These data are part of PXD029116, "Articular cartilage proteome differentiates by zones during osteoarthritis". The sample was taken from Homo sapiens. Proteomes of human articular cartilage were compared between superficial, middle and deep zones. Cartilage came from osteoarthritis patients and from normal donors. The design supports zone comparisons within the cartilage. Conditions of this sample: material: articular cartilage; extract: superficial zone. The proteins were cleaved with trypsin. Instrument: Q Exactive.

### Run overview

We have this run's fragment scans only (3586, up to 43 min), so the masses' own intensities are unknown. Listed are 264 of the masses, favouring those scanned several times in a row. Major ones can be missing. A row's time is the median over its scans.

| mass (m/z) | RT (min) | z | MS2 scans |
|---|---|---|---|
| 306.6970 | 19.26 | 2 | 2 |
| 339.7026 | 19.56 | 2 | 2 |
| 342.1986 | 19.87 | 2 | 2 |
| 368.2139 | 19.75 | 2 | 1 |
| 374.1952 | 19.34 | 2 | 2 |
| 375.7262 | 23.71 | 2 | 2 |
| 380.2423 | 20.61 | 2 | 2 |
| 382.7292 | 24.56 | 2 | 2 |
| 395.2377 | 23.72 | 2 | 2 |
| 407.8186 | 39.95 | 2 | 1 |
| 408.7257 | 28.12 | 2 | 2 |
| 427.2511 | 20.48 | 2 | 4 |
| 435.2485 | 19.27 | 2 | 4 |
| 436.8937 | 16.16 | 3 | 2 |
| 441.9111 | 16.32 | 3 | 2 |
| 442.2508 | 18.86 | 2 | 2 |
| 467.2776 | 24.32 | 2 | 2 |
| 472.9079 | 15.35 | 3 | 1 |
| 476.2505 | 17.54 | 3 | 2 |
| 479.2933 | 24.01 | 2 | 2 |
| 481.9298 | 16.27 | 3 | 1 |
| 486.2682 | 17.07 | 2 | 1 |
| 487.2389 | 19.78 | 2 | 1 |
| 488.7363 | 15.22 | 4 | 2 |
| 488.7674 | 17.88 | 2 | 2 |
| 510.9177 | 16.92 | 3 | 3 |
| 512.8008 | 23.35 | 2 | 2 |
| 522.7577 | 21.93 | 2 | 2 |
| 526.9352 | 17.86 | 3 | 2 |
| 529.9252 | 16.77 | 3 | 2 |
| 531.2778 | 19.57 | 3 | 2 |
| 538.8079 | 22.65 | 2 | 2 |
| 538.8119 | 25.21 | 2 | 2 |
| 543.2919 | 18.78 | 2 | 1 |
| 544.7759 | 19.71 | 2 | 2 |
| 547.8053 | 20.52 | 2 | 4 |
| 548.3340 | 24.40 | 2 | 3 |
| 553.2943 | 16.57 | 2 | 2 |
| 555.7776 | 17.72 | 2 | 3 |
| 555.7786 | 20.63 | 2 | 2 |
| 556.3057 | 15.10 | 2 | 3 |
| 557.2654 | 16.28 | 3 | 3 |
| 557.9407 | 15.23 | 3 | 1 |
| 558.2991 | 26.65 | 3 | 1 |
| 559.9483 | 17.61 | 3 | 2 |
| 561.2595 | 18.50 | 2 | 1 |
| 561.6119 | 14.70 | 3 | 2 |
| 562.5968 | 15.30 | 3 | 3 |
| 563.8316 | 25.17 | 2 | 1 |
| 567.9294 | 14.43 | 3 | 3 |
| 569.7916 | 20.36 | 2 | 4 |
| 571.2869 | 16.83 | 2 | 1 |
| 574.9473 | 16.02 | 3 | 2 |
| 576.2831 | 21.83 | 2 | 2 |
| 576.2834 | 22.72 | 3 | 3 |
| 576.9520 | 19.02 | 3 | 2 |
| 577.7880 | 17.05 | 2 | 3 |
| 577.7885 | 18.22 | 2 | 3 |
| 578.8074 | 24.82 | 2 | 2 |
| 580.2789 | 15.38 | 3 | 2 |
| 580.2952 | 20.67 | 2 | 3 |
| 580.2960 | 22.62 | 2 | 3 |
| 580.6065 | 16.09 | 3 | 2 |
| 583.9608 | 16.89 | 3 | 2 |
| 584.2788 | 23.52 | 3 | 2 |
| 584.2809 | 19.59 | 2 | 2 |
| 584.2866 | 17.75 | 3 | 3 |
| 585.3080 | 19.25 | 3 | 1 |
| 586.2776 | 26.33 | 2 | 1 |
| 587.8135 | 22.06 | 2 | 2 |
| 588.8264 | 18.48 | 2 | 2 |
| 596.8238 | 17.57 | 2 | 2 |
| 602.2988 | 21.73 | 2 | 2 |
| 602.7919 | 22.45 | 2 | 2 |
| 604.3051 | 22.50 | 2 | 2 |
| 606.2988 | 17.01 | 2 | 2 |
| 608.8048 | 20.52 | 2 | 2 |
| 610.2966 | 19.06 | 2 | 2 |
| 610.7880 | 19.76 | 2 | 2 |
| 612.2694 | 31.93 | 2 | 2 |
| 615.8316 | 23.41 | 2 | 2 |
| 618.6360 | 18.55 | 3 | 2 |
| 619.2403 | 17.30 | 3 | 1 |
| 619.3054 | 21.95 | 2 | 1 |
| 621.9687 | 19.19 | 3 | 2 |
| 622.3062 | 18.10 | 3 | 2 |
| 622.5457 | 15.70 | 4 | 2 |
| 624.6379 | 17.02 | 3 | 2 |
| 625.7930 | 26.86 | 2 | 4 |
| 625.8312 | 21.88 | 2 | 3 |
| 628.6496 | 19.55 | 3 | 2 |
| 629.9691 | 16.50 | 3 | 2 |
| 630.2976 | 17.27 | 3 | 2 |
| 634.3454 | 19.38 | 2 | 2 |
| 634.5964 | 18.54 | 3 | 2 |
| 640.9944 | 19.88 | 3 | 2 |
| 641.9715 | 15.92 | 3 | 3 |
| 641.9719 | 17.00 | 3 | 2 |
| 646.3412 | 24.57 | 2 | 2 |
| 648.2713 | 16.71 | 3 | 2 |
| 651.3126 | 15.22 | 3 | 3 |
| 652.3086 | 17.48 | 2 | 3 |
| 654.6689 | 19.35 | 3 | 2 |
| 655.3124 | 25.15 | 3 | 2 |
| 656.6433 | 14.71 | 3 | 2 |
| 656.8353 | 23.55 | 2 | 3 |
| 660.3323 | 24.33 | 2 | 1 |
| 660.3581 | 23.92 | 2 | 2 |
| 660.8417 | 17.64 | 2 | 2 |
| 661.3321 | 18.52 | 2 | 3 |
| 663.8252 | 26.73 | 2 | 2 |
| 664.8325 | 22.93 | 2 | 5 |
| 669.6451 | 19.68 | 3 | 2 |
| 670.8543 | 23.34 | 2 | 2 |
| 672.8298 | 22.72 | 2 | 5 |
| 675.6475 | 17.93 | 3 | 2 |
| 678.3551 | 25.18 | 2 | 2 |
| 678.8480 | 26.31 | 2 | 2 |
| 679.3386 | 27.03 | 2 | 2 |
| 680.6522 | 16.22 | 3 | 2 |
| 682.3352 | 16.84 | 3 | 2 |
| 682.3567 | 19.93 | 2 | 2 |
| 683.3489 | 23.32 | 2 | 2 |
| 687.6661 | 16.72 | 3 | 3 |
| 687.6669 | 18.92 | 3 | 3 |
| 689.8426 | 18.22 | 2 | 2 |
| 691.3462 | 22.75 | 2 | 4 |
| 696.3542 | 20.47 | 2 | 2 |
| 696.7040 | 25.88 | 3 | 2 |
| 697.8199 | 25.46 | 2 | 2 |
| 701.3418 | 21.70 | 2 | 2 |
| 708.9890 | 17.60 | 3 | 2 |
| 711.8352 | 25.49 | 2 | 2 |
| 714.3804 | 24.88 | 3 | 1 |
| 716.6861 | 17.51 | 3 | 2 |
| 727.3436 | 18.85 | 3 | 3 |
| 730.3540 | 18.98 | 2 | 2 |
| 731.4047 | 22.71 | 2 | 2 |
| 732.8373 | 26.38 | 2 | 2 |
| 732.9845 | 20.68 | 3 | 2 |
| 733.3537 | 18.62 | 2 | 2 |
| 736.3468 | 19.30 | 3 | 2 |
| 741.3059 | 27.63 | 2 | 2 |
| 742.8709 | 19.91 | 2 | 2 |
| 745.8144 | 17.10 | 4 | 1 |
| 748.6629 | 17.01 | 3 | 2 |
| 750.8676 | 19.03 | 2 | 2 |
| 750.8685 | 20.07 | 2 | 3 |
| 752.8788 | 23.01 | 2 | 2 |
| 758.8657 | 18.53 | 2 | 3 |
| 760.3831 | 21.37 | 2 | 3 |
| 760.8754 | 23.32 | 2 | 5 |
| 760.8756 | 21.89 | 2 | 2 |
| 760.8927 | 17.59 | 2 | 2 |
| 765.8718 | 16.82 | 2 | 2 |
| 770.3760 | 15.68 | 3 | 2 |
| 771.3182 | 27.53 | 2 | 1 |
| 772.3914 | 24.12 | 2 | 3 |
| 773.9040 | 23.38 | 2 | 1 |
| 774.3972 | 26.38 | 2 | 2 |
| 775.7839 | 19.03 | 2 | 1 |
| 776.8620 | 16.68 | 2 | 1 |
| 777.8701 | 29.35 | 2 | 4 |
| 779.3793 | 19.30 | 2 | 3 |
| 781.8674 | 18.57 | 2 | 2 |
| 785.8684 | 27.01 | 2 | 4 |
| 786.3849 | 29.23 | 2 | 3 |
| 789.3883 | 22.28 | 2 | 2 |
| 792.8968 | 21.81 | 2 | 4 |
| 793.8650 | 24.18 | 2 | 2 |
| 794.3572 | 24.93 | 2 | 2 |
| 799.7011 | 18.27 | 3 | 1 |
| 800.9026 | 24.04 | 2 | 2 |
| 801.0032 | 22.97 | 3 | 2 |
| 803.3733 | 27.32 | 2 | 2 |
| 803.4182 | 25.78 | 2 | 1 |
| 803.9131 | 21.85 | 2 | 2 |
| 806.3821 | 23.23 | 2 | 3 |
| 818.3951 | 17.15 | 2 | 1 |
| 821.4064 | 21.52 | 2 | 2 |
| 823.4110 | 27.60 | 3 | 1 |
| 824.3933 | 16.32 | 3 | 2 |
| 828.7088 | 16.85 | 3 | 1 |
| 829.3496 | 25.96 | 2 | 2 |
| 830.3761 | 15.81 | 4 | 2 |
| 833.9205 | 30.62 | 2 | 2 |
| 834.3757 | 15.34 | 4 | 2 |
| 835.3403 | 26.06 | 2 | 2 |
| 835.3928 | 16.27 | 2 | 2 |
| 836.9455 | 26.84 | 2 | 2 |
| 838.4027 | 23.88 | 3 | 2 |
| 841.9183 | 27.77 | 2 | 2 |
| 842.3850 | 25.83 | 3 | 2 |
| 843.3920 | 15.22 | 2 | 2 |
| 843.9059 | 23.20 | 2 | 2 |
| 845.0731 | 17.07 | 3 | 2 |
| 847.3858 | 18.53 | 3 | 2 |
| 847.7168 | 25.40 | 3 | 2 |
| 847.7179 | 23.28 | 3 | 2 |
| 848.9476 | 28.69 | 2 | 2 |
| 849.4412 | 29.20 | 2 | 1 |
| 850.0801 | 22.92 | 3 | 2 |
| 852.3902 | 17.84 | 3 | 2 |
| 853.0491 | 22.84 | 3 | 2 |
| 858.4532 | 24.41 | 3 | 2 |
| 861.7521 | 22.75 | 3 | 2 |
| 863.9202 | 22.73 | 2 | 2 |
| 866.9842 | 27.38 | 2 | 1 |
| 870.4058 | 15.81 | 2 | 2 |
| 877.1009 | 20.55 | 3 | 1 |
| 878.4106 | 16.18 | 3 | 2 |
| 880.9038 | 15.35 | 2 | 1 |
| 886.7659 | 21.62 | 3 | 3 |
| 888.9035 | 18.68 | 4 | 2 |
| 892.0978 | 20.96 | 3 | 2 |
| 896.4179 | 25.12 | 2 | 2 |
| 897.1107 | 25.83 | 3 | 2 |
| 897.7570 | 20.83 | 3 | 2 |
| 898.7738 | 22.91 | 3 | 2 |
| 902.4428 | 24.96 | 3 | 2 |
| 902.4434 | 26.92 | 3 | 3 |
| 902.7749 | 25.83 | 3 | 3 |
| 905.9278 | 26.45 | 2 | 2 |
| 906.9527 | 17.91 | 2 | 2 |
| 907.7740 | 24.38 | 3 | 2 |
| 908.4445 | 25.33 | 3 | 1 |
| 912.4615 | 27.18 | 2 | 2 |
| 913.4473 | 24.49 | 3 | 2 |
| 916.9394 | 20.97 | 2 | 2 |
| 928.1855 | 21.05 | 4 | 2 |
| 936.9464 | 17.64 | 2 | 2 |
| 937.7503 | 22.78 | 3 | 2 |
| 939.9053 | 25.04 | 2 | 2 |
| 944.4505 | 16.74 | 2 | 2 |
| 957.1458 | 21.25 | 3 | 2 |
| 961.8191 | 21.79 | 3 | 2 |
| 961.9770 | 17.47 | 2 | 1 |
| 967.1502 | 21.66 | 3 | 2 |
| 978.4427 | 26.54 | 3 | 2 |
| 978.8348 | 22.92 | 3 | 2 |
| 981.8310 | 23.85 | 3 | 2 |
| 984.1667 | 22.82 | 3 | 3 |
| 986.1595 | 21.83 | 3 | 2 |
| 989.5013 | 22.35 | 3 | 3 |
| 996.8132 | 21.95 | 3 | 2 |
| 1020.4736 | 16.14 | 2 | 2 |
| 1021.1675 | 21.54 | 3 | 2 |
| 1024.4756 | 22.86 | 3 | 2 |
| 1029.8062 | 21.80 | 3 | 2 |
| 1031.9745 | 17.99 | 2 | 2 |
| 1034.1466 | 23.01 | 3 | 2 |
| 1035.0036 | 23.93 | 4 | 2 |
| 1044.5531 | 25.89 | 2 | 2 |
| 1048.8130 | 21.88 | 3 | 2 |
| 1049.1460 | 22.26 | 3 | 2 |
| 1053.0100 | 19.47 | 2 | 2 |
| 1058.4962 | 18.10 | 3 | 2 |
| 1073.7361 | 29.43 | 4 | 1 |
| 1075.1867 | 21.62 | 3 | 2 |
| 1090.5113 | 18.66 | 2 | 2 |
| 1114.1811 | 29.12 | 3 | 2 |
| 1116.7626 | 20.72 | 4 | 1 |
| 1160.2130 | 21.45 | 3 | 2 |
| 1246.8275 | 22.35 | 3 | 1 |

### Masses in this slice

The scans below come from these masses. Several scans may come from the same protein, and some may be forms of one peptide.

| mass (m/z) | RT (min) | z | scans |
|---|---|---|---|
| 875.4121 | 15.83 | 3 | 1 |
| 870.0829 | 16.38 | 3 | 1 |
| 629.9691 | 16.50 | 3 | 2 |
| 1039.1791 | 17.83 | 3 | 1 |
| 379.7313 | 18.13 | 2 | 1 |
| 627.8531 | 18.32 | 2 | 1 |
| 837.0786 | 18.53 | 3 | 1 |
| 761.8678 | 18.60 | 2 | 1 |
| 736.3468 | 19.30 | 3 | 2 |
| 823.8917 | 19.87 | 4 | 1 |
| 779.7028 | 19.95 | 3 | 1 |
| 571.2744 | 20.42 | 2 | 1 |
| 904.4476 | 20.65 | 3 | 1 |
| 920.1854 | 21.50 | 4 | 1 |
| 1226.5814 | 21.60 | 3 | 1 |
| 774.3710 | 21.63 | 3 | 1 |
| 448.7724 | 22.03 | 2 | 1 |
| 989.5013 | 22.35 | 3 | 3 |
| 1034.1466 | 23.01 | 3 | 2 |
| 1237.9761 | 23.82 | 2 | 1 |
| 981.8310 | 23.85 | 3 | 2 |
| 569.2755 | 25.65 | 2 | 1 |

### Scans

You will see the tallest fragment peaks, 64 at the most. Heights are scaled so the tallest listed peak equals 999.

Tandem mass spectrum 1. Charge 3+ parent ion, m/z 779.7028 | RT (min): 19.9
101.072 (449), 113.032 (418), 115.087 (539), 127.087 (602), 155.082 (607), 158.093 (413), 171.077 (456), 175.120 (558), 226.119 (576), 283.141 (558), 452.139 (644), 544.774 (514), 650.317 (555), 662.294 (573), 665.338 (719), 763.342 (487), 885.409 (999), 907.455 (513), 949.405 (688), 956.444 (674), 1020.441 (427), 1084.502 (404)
Best hit: TGPP(ox)GP(ox)P(ox)GVVGPQGAAGETGPM(ox)GER - 0.10; or TGPP(ox)GP(ox)P(ox)GVVGPQGAAGETGP(ox)MGER - 0.10; or TGP(ox)P(ox)GPP(ox)GVVGPQGAAGETGPM(ox)GER - 0.05; or something else - 0.75
The peaks do not settle the modification site.
Protein: Collagen alpha-2(XI) chain (COL11A2, P13942), if the peptide is right
Fragment annotation, assuming the first: 885.409 (y9-64) | 949.405 (y9) | 956.444 (y20^2) | 662.294 (y6) | 175.120 (y1) | 283.141 (internal-GPQ) | 907.455 (b10) | 763.342 (y7) | 101.072 (imm. Q) | 1020.441 (y10) | 158.093 (y1-17) | 1084.502 (y12-64)

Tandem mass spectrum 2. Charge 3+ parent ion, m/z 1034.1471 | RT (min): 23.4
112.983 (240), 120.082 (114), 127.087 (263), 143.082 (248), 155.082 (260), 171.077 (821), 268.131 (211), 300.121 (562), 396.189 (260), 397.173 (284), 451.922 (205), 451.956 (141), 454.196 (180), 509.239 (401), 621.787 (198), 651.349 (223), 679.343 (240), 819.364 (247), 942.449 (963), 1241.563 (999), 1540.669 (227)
Best hit: GLP(ox)GP(ox)PGAP(ox)GPQGFQGPP(ox)GEP(ox)GEP(ox)GASGPMGPR - 0.20; or GLP(ox)GPP(ox)GAP(ox)GPQGFQGPP(ox)GEP(ox)GEPGASGPM(ox)GPR - 0.15; or something else - 0.65
The peaks do not settle the modification site.
Protein: Collagen alpha-1(I) chain (COL1A1, P02452), if the peptide is right
Fragment annotation, assuming the first: 1241.563 (y13) | 942.449 (y10) | 300.121 (internal-P(ox)GE) | 509.239 (internal-P(ox)GP(ox)PGA) | 397.173 (internal-PP(ox)GE) | 396.189 (internal-P(ox)GPQ) | 819.364 (y17^2) | 679.343 (b8) | 1540.669 (y16) | 651.349 (a8) | 268.131 (internal-GP(ox)P) | 120.082 (imm. F)

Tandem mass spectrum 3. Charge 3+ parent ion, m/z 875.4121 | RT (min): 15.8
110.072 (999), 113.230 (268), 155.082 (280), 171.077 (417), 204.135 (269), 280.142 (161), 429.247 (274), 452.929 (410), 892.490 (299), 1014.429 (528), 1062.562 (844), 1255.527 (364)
Best hit: GDRGENGSP(ox)GAP(ox)GAP(ox)GHP(ox)GPP(ox)GPVGPAGK - 0.35; or something else - 0.65
Protein: Collagen alpha-1(III) chain (COL3A1, P02461), if the peptide is right
Fragment annotation: 110.072 (imm. H) | 1062.562 (y12) | 1014.429 (b11) | 171.077 (internal-P(ox)G) | 1255.527 (b14) | 892.490 (y10) | 155.082 (internal-GP) | 429.247 (y5) | 204.135 (y2)

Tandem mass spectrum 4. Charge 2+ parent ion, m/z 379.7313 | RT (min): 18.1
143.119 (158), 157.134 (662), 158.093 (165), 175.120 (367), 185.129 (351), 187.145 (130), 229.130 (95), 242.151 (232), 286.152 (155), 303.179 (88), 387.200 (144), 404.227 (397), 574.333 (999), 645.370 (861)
Best hit: IAGITGAR - 0.99
Protein: Collagen alpha-1(III) chain (COL3A1, P02461)
Fragment annotation: 574.333 (y6) | 645.370 (y7) | 157.134 (a2) | 404.227 (y4) | 175.120 (y1) | 185.129 (b2) | 242.151 (b3) | 158.093 (y1-17) | 286.152 (y3-17) | 387.200 (y4-17) | 229.130 (y2-17) | 303.179 (y3)

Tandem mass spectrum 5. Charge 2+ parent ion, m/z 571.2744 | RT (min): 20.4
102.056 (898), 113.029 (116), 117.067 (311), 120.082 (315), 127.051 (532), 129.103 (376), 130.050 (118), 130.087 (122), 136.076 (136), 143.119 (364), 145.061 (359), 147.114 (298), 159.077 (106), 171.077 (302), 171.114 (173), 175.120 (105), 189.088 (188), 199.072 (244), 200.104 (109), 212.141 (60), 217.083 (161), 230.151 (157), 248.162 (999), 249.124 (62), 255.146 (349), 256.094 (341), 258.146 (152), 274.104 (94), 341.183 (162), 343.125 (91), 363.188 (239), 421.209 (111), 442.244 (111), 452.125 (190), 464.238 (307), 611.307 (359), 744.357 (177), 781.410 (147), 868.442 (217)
Best hit: GSESGIFTN(deam)TK - 0.99
Protein: Fibrinogen alpha chain (FGA, P02671)
Fragment annotation: 248.162 (y2) | 102.056 (imm. E) | 127.051 (b2-18) | 129.103 (y1-18) | 143.119 (internal-GI-28) | 611.307 (y5) | 145.061 (b2) | 256.094 (b3-18) | 120.082 (imm. F) | 117.067 (a2) | 464.238 (y4) | 147.114 (y1) | 199.072 (internal-SE-18) | 363.188 (y3) | 868.442 (y8) | 189.088 (internal-SE-28) | 171.114 (internal-GI) | 217.083 (internal-SE) | 230.151 (y2-18) | 258.146 (internal-SGI) | 781.410 (y7) | 130.087 (y1-17) | 274.104 (b3) | 343.125 (b4-18) | 249.124 (internal-FT)

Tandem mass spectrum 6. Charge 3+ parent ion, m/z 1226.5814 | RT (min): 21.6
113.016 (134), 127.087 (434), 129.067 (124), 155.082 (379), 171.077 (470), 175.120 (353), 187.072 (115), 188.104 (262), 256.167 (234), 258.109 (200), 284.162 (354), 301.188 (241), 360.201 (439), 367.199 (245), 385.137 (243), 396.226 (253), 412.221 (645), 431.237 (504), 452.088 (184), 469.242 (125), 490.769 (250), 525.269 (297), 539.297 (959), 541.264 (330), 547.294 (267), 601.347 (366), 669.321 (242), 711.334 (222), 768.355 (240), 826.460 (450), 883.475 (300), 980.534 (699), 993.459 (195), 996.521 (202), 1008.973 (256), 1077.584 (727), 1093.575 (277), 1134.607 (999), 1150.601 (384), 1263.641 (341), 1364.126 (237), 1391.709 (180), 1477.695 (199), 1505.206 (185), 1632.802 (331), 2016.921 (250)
Best hit: AGEP(ox)GLQGPAGPP(ox)GEKGEPGDDGPSGAEGPPGPQGLAGQR - 0.35; or something else - 0.65
Protein: Collagen alpha-1(II) chain (COL2A1, P02458), if the peptide is right
Fragment annotation: 1134.607 (y12) | 539.297 (y11^2) | 1077.584 (y11) | 980.534 (y10) | 412.221 (internal-P(ox)GLQ) | 431.237 (y4) | 171.077 (internal-P(ox)G) | 826.460 (y8) | 360.201 (y3) | 127.087 (internal-GP-28) | 155.082 (internal-GP) | 601.347 (y6) | 284.162 (internal-P(ox)GL) | 175.120 (y1) | 1263.641 (y13) | 1632.802 (y18) | 541.264 (b6) | 883.475 (y9) | 525.269 (internal-PP(ox)GEK) | 1008.973 (y22^2) | 396.226 (internal-LQGP) | 490.769 (y10^2) | 2016.921 (y22) | 385.137 (internal-PGDD) | 669.321 (b7) | 1364.126 (y29^2) | 258.109 (b3) | 1505.206 (y33^2) | 1391.709 (y15) | 469.242 (internal-P(ox)GLQG) | 129.067 (b2) | 187.072 (internal-GE)

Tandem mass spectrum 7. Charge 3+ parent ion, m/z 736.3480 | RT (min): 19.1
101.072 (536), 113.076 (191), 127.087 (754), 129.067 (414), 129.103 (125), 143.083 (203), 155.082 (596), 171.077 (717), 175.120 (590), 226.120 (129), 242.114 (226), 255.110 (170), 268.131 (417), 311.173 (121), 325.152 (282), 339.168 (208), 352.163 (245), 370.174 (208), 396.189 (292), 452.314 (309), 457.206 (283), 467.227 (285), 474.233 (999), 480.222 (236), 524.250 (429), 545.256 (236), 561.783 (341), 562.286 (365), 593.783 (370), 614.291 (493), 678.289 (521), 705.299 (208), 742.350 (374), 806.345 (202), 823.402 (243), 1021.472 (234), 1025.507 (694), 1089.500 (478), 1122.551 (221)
Best hit: GASGPAGPP(ox)GAQGPP(ox)GLQGM(ox)P(ox)GER - 0.35; or something else - 0.65
Protein: Collagen alpha-1(II) chain (COL2A1, P02458), if the peptide is right
Fragment annotation: 474.233 (y4) | 127.087 (internal-GP-28) | 171.077 (internal-P(ox)G) | 1025.507 (y10-64) | 155.082 (internal-GP) | 175.120 (y1) | 101.072 (a2) | 678.289 (y6) | 614.291 (y6-64) | 1089.500 (y10) | 524.250 (internal-PP(ox)GAQG) | 268.131 (internal-GPP(ox)) | 129.067 (b2) | 742.350 (y7-64) | 593.783 (y11^2) | 562.286 (y11-64^2 M+1) | 561.783 (y11-64^2) | 396.189 (internal-QGPP(ox)) | 467.227 (internal-PP(ox)GAQ) | 457.206 (y4-17) | 325.152 (internal-GPP(ox)G) | 352.163 (b5-18) | 480.222 (b7-18) | 545.256 (y10^2) | 1021.472 (b13) | 242.114 (internal-SGP) | 1122.551 (y11-64) | 370.174 (b5) | 339.168 (internal-AGPP(ox)) | 143.083 (internal-P(ox)G-28) | 806.345 (y7) | 255.110 (b4-18) | 226.120 (internal-GPA)

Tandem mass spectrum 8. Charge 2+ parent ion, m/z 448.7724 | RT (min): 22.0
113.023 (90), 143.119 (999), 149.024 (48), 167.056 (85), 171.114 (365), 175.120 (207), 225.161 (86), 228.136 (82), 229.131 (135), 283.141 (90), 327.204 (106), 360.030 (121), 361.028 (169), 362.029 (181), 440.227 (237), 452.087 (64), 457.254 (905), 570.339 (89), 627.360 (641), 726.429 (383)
Best hit: GIVGLPGQR - 0.99
Protein: Collagen alpha-1(II) chain (COL2A1, P02458) (or a close relative)
Fragment annotation: 143.119 (a2) | 457.254 (y4) | 627.360 (y6) | 726.429 (y7) | 171.114 (b2) | 440.227 (y4-17) | 175.120 (y1) | 229.131 (y4^2) | 327.204 (b4) | 283.141 (internal-PGQ) | 570.339 (y5)

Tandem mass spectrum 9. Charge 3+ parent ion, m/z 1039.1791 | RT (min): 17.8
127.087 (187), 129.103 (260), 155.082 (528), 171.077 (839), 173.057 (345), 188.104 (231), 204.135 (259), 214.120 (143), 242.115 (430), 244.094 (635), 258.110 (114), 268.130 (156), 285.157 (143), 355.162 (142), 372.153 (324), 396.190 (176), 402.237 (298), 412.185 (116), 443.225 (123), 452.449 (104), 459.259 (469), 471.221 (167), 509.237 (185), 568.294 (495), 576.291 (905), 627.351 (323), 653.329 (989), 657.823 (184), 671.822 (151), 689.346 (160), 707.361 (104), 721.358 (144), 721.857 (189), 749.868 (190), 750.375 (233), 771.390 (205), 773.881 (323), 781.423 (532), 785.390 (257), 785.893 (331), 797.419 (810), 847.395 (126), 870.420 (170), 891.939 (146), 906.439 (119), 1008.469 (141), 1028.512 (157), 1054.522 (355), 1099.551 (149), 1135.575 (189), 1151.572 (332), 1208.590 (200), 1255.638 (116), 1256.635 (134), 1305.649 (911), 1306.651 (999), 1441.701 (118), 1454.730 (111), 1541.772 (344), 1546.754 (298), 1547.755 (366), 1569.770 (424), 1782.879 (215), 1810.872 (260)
Best hit: DGAAGVKGDRGETGAVGAP(ox)GAPGPP(ox)GSP(ox)GPAGPTGK - 0.40; or something else - 0.60
Protein: Collagen alpha-1(II) chain (COL2A1, P02458), if the peptide is right
Fragment annotation: 1306.651 (y15 M+1) | 653.329 (y15^2) | 1305.649 (y15) | 576.291 (y13^2) | 171.077 (internal-P(ox)G) | 797.419 (y9) | 244.094 (b3) | 155.082 (internal-PG) | 459.259 (y5) | 242.115 (internal-GAP(ox)) | 1569.770 (b18) | 1547.755 (y18 M+1) | 1054.522 (y12) | 173.057 (b2) | 1541.772 (a18) | 1151.572 (y13) | 785.893 (b18^2 M+1) | 372.153 (b5) | 627.351 (y7) | 773.881 (y18^2) | 402.237 (y4) | 1546.754 (y18) | 1810.872 (b21) | 129.103 (y1-18) | 204.135 (y2) | 785.390 (b18^2) | 750.375 (b17^2 M+1) | 1782.879 (a21) | 1208.590 (y14) | 749.868 (b17^2) | 721.857 (b16^2 M+1) | 127.087 (internal-PG-28) | 509.237 (internal-PGPP(ox)GS) | 396.190 (internal-P(ox)GAPG) | 870.420 (b20^2) | 471.221 (b6) | 268.130 (internal-GPP(ox)) | 671.822 (b15^2) | 721.358 (b16^2) | 285.157 (internal-GAVG) | 355.162 (internal-PP(ox)GS) | 443.225 (a6) | 1441.701 (b16) | 258.110 (internal-P(ox)GS)

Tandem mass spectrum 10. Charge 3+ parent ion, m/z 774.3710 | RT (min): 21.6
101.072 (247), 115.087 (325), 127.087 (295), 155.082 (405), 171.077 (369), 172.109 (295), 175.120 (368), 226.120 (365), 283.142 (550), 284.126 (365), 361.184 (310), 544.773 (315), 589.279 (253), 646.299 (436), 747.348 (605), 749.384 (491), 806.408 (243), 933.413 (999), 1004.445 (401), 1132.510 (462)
Best hit: TGP(ox)P(ox)GPP(ox)GVVGPQGAAGETGPMGER - 0.10; or TGPP(ox)GP(ox)P(ox)GVVGPQGAAGETGPMGER - 0.10; or TGPP(ox)GPP(ox)GVVGP(ox)QGAAGETGPMGER - 0.10; or something else - 0.70
The peaks do not settle the modification site.
Protein: Collagen alpha-2(XI) chain (COL11A2, P13942), if the peptide is right
Fragment annotation, assuming the first: 933.413 (y9) | 747.348 (y7) | 283.142 (internal-GPQ) | 1132.510 (y12) | 646.299 (y6) | 155.082 (internal-GP) | 1004.445 (y10) | 171.077 (internal-GP(ox)) | 175.120 (y1) | 226.120 (internal-PQ) | 284.126 (internal-GP(ox)P(ox)) | 361.184 (y3) | 127.087 (internal-GP-28) | 589.279 (y5) | 101.072 (imm. Q)

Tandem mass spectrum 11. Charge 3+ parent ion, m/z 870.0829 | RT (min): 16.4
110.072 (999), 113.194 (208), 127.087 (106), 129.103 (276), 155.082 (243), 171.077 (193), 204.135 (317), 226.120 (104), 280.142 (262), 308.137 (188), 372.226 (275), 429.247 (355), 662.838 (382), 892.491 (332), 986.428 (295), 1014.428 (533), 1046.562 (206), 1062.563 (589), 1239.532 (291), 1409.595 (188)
Best hit: GDRGENGSP(ox)GAPGAP(ox)GHP(ox)GPP(ox)GPVGPAGK - 0.30; or something else - 0.70
Protein: Collagen alpha-1(III) chain (COL3A1, P02461), if the peptide is right
Fragment annotation: 110.072 (imm. H) | 1062.563 (y12) | 1014.428 (b11) | 429.247 (y5) | 892.491 (y10) | 204.135 (y2) | 986.428 (a11) | 1239.532 (b14) | 129.103 (y1-18) | 372.226 (y4) | 155.082 (internal-PG) | 171.077 (internal-P(ox)G) | 308.137 (internal-P(ox)GH) | 127.087 (internal-PG-28) | 226.120 (internal-GAP)

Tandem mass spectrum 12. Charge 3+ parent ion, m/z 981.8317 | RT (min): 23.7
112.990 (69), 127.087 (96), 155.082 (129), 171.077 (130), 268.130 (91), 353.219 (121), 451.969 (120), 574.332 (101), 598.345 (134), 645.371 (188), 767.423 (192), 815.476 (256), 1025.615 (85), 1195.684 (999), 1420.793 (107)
Best hit: GDAGQP(ox)GEKGSP(ox)GAQGPPGAP(ox)GPLGIAGITGAR - 0.10; or GDAGQP(ox)GEKGSPGAQGPP(ox)GAP(ox)GPLGIAGITGAR - 0.10; or GDAGQPGEKGSP(ox)GAQGPP(ox)GAP(ox)GPLGIAGITGAR - 0.10; or something else - 0.70
The peaks do not settle the modification site.
Protein: Collagen alpha-1(III) chain (COL3A1, P02461), if the peptide is right
Fragment annotation, assuming the first: 1195.684 (y13) | 815.476 (y9) | 645.371 (y7) | 598.345 (y13^2) | 171.077 (internal-P(ox)G) | 155.082 (internal-GP) | 1420.793 (y16) | 574.332 (y6) | 127.087 (internal-GP-28) | 268.130 (internal-P(ox)GP) | 1025.615 (y11)

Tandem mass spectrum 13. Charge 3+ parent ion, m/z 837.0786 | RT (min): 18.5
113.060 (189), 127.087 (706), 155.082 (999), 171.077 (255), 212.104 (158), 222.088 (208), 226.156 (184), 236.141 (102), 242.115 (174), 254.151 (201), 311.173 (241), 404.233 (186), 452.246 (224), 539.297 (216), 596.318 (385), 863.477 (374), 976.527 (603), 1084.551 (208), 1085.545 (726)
Best hit: GPVGP(ox)SGP(ox)P(ox)GKDGTSGHP(ox)GPIGPP(ox)GPR - 0.35; or something else - 0.65
Protein: Collagen alpha-1(III) chain (COL3A1, P02461), if the peptide is right
Fragment annotation: 155.082 (b2) | 127.087 (a2) | 976.527 (y10) | 596.318 (y6) | 863.477 (y9) | 171.077 (internal-GP(ox)) | 311.173 (b4) | 539.297 (y5) | 254.151 (b3) | 226.156 (a3) | 236.141 (b3-18)

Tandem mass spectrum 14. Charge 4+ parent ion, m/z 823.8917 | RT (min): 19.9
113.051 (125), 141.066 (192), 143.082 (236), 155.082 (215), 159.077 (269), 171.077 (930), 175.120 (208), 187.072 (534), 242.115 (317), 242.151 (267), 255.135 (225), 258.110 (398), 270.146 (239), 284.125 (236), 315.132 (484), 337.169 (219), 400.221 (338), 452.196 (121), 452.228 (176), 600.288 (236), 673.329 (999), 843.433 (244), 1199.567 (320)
Best hit: GEAGIP(ox)GVP(ox)GAKGEDGKDGSP(ox)GEPGANGLP(ox)GAAGER - 0.10; or GEAGIP(ox)GVP(ox)GAKGEDGKDGSPGEP(ox)GANGLP(ox)GAAGER - 0.10; or GEAGIP(ox)GVPGAKGEDGKDGSP(ox)GEP(ox)GANGLP(ox)GAAGER - 0.10; or GEAGIPGVP(ox)GAKGEDGKDGSP(ox)GEP(ox)GANGLP(ox)GAAGER - 0.10; or something else - 0.60
The peaks do not settle the modification site.
Protein: Collagen alpha-1(III) chain (COL3A1, P02461), if the peptide is right
Fragment annotation, assuming the first: 673.329 (y7) | 171.077 (internal-P(ox)G) | 187.072 (b2) | 315.132 (b4) | 258.110 (b3) | 242.115 (internal-P(ox)GA) | 159.077 (a2) | 242.151 (internal-AGI) | 843.433 (y9) | 270.146 (internal-P(ox)GV) | 143.082 (internal-AA) | 284.125 (internal-GEP) | 337.169 (y7^2) | 155.082 (internal-PG) | 175.120 (y1)

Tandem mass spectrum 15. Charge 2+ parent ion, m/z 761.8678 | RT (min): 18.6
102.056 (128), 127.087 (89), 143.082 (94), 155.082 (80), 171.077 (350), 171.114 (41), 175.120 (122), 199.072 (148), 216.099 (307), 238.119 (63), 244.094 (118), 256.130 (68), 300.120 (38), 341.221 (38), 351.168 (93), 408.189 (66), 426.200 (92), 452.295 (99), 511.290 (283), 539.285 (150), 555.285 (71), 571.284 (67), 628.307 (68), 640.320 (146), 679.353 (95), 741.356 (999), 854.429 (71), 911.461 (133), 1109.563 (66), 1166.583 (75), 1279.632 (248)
Best hit: none found

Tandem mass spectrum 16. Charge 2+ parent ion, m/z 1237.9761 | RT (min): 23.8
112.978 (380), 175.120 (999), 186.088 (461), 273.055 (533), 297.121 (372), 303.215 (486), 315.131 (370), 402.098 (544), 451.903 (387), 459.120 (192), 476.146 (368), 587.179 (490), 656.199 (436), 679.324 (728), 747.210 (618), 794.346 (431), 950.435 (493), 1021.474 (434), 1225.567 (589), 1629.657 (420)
Best hit: C(pyrocam)EEGQC(cam)VC(cam)DEGFAGVDC(cam)SEKR - 0.75; or something else - 0.25
Protein: Tenascin (TNC, P24821), if the peptide is right
Fragment annotation: 175.120 (y1) | 679.324 (y5) | 747.210 (b6) | 1225.567 (y11) | 402.098 (b3) | 273.055 (b2) | 950.435 (y8) | 587.179 (b5) | 303.215 (y2) | 186.088 (internal-GQ) | 1021.474 (y9) | 794.346 (y6) | 1629.657 (y14) | 297.121 (internal-EGQ-18) | 315.131 (internal-EGQ) | 459.120 (b4)

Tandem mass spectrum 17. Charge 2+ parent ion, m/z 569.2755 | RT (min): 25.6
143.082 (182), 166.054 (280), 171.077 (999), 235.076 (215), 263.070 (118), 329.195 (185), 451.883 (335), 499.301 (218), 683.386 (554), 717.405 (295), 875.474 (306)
Best hit: DM(ox)SAFAGLGPR - 0.90
Protein: Collagen alpha-1(II) chain (COL2A1, P02458)
Fragment annotation: 875.474 (y9) | 717.405 (y7) | 499.301 (y5) | 235.076 (a2) | 329.195 (y3) | 263.070 (b2)

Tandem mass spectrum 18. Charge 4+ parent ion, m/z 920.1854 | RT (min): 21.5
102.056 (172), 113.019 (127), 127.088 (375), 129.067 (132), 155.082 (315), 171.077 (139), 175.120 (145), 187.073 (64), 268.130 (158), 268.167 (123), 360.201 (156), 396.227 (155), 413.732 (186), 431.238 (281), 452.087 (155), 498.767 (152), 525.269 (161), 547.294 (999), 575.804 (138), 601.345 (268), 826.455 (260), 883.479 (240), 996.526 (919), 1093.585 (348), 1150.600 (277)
Best hit: AGEPGLQGPAGPP(ox)GEKGEPGDDGPSGAEGPP(ox)GPQGLAGQR - 0.15; or AGEPGLQGPAGPPGEKGEP(ox)GDDGPSGAEGPP(ox)GPQGLAGQR - 0.15; or something else - 0.70
The peaks do not settle the modification site.
Protein: Collagen alpha-1(II) chain (COL2A1, P02458), if the peptide is right
Fragment annotation, assuming the first: 547.294 (y11^2) | 996.526 (y10) | 127.088 (internal-PG-28) | 1093.585 (y11) | 155.082 (internal-PG) | 431.238 (y4) | 1150.600 (y12) | 601.345 (y6) | 826.455 (y8) | 883.479 (y9) | 413.732 (y8^2) | 102.056 (imm. E) | 525.269 (b6) | 268.130 (internal-GPP(ox)) | 360.201 (y3) | 396.227 (internal-PGLQ) | 498.767 (y10^2) | 175.120 (y1) | 171.077 (internal-P(ox)G) | 575.804 (y12^2) | 129.067 (b2) | 268.167 (internal-PGL) | 187.073 (internal-GE)

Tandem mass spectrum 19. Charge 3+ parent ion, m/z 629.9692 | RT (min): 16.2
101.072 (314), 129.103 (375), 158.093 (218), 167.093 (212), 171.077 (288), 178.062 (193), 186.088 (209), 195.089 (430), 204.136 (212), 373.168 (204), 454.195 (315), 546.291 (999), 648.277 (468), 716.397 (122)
Best hit: GHP(ox)GP(ox)P(ox)GPP(ox)GEQGLP(ox)GTAGK - 0.35; or something else - 0.65
Protein: Collagen alpha-2(XI) chain (COL11A2, P13942), if the peptide is right
Fragment annotation: 546.291 (y6) | 648.277 (b7) | 195.089 (b2) | 129.103 (y1-18) | 454.195 (internal-P(ox)GP(ox)P(ox)G) | 101.072 (imm. Q) | 171.077 (internal-P(ox)G) | 158.093 (internal-QG-28) | 204.136 (y2) | 167.093 (a2) | 186.088 (internal-QG) | 373.168 (b8^2) | 716.397 (y8)

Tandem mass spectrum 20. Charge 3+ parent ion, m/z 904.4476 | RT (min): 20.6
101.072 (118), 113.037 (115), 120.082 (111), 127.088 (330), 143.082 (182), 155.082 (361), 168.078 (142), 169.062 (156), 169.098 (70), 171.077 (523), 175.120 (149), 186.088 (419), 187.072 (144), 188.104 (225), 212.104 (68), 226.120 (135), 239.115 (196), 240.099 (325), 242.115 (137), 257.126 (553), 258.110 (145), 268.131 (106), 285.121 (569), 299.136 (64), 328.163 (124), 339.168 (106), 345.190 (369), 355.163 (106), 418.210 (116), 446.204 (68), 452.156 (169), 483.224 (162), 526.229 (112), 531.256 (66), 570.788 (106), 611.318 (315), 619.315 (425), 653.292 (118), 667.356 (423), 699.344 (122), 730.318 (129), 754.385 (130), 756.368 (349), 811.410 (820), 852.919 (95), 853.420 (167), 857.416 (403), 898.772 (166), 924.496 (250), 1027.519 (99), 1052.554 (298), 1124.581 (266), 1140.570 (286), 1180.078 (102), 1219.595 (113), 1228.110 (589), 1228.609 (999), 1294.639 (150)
Best hit: QGAPGASGDRGPP(ox)GPVGPP(ox)GLTGPAGEP(ox)GR - 0.15; or QGAP(ox)GASGDRGPPGPVGPP(ox)GLTGPAGEP(ox)GR - 0.15; or something else - 0.70
The peaks do not settle the modification site.
Protein: Collagen alpha-1(II) chain (COL2A1, P02458), if the peptide is right
Fragment annotation, assuming the first: 1228.609 (y27^2 M+1) | 1228.110 (y27^2) | 257.126 (b3) | 619.315 (y13^2) | 186.088 (b2) | 857.416 (y9) | 345.190 (y3) | 756.368 (y8) | 240.099 (b3-17) | 1140.570 (y12) | 239.115 (b3-18) | 898.772 (parent-17^3) | 169.062 (b2-17) | 1294.639 (y14) | 175.120 (y1) | 258.110 (internal-AGE) | 168.078 (b2-18) | 226.120 (internal-GAP) | 328.163 (y3-17) | 699.344 (y7) | 101.072 (a1) | 355.163 (internal-PAGE) | 268.131 (internal-GPP(ox)) | 570.788 (y12^2) | 1027.519 (y11) | 531.256 (y5)

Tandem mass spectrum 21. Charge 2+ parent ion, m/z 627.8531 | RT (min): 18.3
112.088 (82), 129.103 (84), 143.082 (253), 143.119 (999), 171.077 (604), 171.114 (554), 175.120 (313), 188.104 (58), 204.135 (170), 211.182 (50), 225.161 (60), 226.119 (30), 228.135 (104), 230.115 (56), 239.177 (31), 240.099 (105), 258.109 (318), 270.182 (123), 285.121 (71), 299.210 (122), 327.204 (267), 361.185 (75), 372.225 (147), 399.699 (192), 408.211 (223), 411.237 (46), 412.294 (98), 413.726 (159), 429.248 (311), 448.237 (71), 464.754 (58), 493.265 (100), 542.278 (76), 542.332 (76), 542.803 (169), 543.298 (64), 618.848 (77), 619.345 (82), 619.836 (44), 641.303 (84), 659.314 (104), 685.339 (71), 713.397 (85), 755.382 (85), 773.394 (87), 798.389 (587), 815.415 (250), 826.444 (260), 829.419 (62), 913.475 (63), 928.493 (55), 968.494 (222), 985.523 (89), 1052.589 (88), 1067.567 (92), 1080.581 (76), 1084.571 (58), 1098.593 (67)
Relative to scan 8, this peptide measures about 358.16 Da heavier. Recurring here: scan 8's b2, b4 and y1. Moved by the same mass, divided by the ion's charge: scan 8's y4 to 815.415 (y7 here), y4^2 to 408.211 (y7^2 here), y5 to 928.493 (y8 here), y6 to 985.523 (y9 here).
Best hit: GIVGLP(ox)GQRGER - 0.75; or something else - 0.25
Protein: Collagen alpha-1(II) chain (COL2A1, P02458), if the peptide is right
Fragment annotation: 143.119 (a2) | 171.077 (internal-P(ox)G) | 798.389 (y7-17) | 171.114 (b2) | 175.120 (y1) | 327.204 (b4) | 143.082 (internal-P(ox)G-28) | 815.415 (y7) | 408.211 (y7^2) | 968.494 (y9-17) | 399.699 (y7-17^2) | 542.803 (y10^2) | 270.182 (b3) | 299.210 (a4) | 493.265 (y9^2) | 1067.567 (y10-17) | 985.523 (y9) | 1052.589 (a11) | 641.303 (internal-P(ox)GQRGE) | 619.345 (parent-17^2) | 112.088 (imm. R-17) | 618.848 (parent-18^2) | 1080.581 (b11) | 361.185 (y3) | 685.339 (y6-17) | 464.754 (y8^2) | 928.493 (y8)

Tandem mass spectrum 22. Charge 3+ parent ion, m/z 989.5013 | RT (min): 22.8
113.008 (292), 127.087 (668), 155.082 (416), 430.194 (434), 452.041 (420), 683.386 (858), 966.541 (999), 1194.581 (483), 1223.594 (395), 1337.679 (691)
Best hit: GPTGPIGPP(ox)GP(ox)AGQP(ox)GDKGEGGAP(ox)GLP(ox)GIAGPR - 0.10; or GPTGP(ox)IGPP(ox)GPAGQP(ox)GDKGEGGAP(ox)GLP(ox)GIAGPR - 0.10; or GPTGPIGP(ox)P(ox)GPAGQP(ox)GDKGEGGAP(ox)GLP(ox)GIAGPR - 0.10; or something else - 0.70
The peaks do not settle the modification site.
Protein: Collagen alpha-1(III) chain (COL3A1, P02461), if the peptide is right
Fragment annotation, assuming the first: 966.541 (y10) | 683.386 (y7) | 1337.679 (y15) | 127.087 (a2) | 430.194 (internal-DKGE) | 155.082 (b2)

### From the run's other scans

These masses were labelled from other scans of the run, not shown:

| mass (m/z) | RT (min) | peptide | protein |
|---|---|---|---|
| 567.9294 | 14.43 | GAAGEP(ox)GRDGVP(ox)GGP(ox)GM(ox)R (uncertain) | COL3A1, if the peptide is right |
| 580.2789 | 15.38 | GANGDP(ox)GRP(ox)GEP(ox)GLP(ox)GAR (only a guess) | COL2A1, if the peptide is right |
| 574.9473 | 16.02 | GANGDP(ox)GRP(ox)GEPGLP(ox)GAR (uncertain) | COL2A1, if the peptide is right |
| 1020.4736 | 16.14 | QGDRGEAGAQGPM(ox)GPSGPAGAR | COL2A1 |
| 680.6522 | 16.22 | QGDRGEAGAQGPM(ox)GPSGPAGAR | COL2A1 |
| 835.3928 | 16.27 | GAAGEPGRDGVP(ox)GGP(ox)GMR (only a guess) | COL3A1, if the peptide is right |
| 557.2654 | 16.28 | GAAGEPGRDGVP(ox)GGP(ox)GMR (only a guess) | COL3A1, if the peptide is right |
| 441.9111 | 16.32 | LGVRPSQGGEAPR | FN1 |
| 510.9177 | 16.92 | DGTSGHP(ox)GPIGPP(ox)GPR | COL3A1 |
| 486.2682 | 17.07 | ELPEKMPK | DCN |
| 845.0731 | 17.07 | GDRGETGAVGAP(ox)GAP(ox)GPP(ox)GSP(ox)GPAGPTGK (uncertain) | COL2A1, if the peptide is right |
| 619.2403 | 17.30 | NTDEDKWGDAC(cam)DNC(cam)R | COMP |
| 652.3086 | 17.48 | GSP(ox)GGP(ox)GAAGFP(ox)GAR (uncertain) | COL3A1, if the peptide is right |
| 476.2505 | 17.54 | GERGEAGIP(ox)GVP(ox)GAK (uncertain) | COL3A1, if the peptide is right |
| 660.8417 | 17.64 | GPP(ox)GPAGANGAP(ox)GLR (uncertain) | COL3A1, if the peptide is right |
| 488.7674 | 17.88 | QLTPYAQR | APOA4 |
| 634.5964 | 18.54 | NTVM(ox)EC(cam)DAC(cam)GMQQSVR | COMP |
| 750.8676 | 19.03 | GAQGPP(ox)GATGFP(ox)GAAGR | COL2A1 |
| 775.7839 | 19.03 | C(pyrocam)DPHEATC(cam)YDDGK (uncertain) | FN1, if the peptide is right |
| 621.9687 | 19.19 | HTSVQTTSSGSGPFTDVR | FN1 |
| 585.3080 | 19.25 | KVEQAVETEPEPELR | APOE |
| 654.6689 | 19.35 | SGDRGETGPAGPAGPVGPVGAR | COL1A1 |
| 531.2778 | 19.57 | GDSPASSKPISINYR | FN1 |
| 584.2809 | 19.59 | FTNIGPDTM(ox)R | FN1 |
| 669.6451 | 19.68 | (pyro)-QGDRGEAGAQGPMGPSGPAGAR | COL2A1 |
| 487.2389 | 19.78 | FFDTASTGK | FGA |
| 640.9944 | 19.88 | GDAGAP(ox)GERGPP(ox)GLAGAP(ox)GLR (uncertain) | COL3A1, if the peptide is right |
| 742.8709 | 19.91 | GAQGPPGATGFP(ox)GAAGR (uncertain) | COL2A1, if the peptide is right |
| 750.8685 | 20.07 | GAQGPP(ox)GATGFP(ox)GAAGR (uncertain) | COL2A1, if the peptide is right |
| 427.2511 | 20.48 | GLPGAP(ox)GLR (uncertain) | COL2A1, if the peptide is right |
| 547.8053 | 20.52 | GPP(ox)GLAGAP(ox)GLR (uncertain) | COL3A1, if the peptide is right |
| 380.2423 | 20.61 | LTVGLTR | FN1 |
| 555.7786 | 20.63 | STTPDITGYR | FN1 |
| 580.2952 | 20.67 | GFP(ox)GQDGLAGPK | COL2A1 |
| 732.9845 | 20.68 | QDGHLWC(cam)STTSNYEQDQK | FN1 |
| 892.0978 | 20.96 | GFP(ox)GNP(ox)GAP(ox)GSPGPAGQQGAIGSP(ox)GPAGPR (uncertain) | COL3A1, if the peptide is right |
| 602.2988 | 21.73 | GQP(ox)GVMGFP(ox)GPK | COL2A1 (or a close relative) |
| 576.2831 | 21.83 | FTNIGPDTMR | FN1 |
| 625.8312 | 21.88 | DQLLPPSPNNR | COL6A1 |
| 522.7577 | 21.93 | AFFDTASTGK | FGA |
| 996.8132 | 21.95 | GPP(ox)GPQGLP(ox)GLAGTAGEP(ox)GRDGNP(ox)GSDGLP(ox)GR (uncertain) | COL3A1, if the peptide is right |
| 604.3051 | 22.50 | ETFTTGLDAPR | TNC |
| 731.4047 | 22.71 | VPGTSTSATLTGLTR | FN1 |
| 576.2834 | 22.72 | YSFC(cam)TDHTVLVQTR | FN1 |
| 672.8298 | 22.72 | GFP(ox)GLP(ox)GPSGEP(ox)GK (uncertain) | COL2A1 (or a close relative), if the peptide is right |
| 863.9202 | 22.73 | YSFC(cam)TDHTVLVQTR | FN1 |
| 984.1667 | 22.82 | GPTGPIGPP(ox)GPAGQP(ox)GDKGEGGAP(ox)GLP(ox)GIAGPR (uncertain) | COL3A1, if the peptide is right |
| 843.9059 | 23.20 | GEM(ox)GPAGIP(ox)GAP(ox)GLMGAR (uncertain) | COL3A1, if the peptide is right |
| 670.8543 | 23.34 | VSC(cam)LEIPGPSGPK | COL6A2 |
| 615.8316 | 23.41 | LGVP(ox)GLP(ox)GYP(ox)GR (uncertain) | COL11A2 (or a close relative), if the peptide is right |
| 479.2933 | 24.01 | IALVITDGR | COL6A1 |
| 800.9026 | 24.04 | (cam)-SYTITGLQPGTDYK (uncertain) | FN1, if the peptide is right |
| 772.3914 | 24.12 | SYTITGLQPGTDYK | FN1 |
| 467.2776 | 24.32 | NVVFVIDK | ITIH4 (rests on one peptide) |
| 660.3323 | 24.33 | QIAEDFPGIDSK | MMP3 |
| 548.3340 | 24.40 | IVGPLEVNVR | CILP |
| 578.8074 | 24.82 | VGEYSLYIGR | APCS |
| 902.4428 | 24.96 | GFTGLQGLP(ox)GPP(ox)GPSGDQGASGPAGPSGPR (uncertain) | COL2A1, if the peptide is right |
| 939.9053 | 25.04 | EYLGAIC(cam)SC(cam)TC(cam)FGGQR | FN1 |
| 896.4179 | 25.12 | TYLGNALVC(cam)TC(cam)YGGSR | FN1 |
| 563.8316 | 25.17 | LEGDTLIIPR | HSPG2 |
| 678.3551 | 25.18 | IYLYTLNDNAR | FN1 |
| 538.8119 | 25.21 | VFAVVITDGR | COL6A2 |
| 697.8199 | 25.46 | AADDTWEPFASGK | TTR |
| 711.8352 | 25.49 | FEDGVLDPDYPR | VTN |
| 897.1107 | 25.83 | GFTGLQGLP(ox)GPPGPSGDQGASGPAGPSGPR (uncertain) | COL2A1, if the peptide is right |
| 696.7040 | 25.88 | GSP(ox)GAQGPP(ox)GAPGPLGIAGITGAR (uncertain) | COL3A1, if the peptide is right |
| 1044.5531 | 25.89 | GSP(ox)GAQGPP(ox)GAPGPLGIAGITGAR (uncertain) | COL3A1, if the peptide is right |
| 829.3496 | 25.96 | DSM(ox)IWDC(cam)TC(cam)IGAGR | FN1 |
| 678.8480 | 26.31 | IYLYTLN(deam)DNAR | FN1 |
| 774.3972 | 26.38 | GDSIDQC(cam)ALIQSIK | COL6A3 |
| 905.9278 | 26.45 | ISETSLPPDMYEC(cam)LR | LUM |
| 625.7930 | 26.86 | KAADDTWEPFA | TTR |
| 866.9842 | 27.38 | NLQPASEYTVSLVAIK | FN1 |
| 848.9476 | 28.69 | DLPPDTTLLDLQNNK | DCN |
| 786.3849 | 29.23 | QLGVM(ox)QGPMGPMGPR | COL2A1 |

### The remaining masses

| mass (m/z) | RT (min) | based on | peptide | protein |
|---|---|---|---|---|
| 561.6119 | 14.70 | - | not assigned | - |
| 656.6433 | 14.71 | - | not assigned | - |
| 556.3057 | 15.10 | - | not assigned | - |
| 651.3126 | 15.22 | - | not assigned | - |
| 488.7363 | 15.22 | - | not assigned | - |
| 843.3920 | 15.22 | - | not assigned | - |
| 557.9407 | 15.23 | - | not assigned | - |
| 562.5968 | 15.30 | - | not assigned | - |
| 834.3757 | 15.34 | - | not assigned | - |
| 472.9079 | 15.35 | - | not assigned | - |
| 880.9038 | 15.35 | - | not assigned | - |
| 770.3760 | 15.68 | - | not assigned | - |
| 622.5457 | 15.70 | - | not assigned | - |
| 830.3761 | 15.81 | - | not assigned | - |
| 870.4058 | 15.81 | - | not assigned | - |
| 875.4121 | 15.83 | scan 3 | GDRGENGSP(ox)GAP(ox)GAP(ox)GHP(ox)GPP(ox)GPVGPAGK (only a guess) | COL3A1, if the peptide is right |
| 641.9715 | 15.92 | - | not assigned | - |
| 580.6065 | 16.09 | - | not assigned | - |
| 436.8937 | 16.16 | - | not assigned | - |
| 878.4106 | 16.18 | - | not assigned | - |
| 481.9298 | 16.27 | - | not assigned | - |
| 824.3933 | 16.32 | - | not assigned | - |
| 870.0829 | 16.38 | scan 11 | GDRGENGSP(ox)GAPGAP(ox)GHP(ox)GPP(ox)GPVGPAGK (only a guess) | COL3A1, if the peptide is right |
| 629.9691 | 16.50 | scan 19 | GHP(ox)GP(ox)P(ox)GPP(ox)GEQGLP(ox)GTAGK (only a guess) | COL11A2, if the peptide is right |
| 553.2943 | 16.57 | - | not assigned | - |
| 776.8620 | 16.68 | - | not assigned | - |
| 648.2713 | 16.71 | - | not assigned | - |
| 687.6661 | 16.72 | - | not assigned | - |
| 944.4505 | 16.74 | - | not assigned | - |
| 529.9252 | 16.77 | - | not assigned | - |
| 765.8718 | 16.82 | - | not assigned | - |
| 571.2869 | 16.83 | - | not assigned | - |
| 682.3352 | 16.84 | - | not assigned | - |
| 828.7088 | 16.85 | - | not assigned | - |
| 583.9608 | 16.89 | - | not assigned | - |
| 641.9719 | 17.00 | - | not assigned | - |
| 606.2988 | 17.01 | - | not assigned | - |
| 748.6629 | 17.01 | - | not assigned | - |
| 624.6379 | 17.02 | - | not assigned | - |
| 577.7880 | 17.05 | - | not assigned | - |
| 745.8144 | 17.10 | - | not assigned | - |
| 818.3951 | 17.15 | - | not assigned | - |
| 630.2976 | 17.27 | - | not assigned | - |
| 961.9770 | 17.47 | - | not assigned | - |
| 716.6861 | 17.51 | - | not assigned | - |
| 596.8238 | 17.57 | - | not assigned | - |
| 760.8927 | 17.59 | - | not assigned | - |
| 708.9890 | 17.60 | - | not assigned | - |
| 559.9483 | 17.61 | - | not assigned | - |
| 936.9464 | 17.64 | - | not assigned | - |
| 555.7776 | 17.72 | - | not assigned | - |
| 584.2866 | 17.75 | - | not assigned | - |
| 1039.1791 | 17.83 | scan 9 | DGAAGVKGDRGETGAVGAP(ox)GAPGPP(ox)GSP(ox)GPAGPTGK (only a guess) | COL2A1, if the peptide is right |
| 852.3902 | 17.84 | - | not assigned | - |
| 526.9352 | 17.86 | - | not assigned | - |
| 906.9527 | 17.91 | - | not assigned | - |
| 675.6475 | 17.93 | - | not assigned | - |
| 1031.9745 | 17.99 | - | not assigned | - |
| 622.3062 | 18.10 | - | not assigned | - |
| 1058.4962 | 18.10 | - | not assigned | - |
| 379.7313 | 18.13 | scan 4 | IAGITGAR | COL3A1 |
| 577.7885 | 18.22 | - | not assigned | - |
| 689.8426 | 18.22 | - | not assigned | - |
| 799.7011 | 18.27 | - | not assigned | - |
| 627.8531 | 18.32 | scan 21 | GIVGLP(ox)GQRGER (uncertain) | COL2A1, if the peptide is right |
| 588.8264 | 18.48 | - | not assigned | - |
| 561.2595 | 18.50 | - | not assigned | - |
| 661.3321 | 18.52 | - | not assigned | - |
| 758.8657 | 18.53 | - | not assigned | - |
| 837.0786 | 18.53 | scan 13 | GPVGP(ox)SGP(ox)P(ox)GKDGTSGHP(ox)GPIGPP(ox)GPR (only a guess) | COL3A1, if the peptide is right |
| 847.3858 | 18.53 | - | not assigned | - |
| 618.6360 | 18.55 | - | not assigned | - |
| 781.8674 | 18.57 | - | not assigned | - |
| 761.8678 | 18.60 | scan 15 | not assigned | - |
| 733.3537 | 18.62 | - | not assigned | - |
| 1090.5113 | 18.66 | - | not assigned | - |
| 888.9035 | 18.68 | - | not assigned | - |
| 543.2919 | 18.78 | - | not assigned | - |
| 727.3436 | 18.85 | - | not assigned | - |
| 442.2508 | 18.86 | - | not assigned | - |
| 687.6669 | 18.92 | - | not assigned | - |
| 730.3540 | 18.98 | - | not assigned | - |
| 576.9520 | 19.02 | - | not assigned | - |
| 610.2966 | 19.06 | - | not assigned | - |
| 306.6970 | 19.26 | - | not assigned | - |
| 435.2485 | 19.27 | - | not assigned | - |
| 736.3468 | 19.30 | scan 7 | GASGPAGPP(ox)GAQGPP(ox)GLQGM(ox)P(ox)GER (only a guess) | COL2A1, if the peptide is right |
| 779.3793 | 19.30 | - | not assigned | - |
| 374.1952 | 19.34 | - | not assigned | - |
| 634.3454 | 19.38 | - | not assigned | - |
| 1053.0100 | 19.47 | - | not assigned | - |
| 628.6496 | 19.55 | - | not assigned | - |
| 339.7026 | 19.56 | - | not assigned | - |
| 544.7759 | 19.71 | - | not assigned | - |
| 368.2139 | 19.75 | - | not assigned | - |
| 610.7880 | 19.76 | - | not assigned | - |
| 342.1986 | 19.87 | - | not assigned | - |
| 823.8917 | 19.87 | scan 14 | GEAGIP(ox)GVP(ox)GAKGEDGKDGSP(ox)GEPGANGLP(ox)GAAGER (only a guess) | COL3A1, if the peptide is right |
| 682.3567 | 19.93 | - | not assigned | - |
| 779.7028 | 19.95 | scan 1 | TGPP(ox)GP(ox)P(ox)GVVGPQGAAGETGPM(ox)GER (only a guess) | COL11A2, if the peptide is right |
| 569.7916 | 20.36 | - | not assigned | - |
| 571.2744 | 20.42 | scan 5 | GSESGIFTN(deam)TK | FGA |
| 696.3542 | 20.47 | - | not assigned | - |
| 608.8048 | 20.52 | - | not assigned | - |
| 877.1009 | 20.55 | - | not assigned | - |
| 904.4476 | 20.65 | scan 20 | QGAPGASGDRGPP(ox)GPVGPP(ox)GLTGPAGEP(ox)GR (only a guess) | COL2A1, if the peptide is right |
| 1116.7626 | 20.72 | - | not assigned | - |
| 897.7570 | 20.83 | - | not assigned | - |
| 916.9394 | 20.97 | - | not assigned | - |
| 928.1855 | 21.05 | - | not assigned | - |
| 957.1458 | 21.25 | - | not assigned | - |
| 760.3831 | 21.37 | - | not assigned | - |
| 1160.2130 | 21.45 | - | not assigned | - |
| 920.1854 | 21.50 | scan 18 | AGEPGLQGPAGPP(ox)GEKGEPGDDGPSGAEGPP(ox)GPQGLAGQR (only a guess) | COL2A1, if the peptide is right |
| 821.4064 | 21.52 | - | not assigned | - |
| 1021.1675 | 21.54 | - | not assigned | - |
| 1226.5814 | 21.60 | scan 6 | AGEP(ox)GLQGPAGPP(ox)GEKGEPGDDGPSGAEGPPGPQGLAGQR (only a guess) | COL2A1, if the peptide is right |
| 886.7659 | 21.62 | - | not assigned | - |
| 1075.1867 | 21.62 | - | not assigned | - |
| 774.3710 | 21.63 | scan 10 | TGP(ox)P(ox)GPP(ox)GVVGPQGAAGETGPMGER (only a guess) | COL11A2, if the peptide is right |
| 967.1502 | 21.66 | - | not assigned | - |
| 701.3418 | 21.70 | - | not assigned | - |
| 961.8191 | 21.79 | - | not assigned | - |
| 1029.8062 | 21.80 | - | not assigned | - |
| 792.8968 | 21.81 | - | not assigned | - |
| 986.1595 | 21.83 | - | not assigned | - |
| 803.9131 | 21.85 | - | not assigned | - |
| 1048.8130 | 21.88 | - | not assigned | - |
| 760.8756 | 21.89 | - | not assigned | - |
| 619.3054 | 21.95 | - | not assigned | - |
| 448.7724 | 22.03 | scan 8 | GIVGLPGQR | COL2A1 (or a close relative) |
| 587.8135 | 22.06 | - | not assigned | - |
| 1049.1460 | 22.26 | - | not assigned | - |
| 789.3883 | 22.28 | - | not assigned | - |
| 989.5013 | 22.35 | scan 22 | GPTGPIGPP(ox)GP(ox)AGQP(ox)GDKGEGGAP(ox)GLP(ox)GIAGPR (only a guess) | COL3A1, if the peptide is right |
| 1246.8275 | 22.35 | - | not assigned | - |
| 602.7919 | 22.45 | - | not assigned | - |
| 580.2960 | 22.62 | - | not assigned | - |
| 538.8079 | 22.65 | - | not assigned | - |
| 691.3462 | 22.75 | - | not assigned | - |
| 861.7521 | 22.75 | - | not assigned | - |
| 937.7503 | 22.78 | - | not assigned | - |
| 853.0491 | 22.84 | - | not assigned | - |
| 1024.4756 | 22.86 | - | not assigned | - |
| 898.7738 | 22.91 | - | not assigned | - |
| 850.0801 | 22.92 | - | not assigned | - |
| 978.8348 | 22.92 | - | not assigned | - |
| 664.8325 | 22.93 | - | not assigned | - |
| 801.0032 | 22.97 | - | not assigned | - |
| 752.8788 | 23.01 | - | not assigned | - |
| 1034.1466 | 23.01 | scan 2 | GLP(ox)GP(ox)PGAP(ox)GPQGFQGPP(ox)GEP(ox)GEP(ox)GASGPMGPR (only a guess) | COL1A1, if the peptide is right |
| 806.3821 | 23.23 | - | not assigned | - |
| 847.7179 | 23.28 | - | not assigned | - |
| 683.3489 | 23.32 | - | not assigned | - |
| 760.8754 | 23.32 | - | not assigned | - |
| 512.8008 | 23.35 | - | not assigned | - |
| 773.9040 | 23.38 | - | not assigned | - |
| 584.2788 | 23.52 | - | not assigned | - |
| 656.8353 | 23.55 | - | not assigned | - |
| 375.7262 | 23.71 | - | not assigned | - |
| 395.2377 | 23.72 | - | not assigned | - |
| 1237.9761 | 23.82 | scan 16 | C(pyrocam)EEGQC(cam)VC(cam)DEGFAGVDC(cam)SEKR (uncertain) | TNC, if the peptide is right |
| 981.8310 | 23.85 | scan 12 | GDAGQP(ox)GEKGSP(ox)GAQGPPGAP(ox)GPLGIAGITGAR (only a guess) | COL3A1, if the peptide is right |
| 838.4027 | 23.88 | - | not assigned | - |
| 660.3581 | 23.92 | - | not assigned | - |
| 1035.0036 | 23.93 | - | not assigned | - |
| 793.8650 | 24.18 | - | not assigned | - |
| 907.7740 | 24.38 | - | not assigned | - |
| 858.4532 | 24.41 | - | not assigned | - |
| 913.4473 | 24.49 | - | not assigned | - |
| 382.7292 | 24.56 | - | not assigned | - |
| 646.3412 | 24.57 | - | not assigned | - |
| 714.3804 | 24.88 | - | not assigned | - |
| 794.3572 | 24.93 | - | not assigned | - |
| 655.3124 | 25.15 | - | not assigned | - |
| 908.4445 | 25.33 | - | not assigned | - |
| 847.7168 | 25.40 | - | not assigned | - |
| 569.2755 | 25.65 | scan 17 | DM(ox)SAFAGLGPR | COL2A1 |
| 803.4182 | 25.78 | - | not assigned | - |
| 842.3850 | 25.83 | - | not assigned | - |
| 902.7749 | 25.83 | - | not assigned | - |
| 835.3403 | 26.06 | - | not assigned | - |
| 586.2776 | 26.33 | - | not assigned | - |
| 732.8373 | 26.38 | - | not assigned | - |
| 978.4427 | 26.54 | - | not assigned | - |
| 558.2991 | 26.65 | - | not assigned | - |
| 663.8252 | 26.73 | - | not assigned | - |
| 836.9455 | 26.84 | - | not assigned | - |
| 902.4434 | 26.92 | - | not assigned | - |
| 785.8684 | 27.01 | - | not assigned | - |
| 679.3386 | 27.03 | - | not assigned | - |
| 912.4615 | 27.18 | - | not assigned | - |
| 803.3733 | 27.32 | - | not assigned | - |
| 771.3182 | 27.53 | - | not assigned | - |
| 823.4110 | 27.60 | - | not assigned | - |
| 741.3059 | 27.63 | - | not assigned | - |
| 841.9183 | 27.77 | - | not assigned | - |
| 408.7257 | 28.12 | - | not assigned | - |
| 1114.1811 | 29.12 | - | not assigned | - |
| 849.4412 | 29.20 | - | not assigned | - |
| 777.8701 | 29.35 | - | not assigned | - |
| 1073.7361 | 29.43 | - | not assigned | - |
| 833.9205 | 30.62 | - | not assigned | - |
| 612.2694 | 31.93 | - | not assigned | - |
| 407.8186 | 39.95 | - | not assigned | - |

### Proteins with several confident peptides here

- Scans 8 and 17: 2 peptides of Collagen alpha-1(II) chain (COL2A1, P02458). These scans cover residues 981-989 and 1219-1229 of its 1487 residues. 1 of the peptides could also come from a close relative. Scans 6, 7, 9, 18, 20 and 21 may belong here too.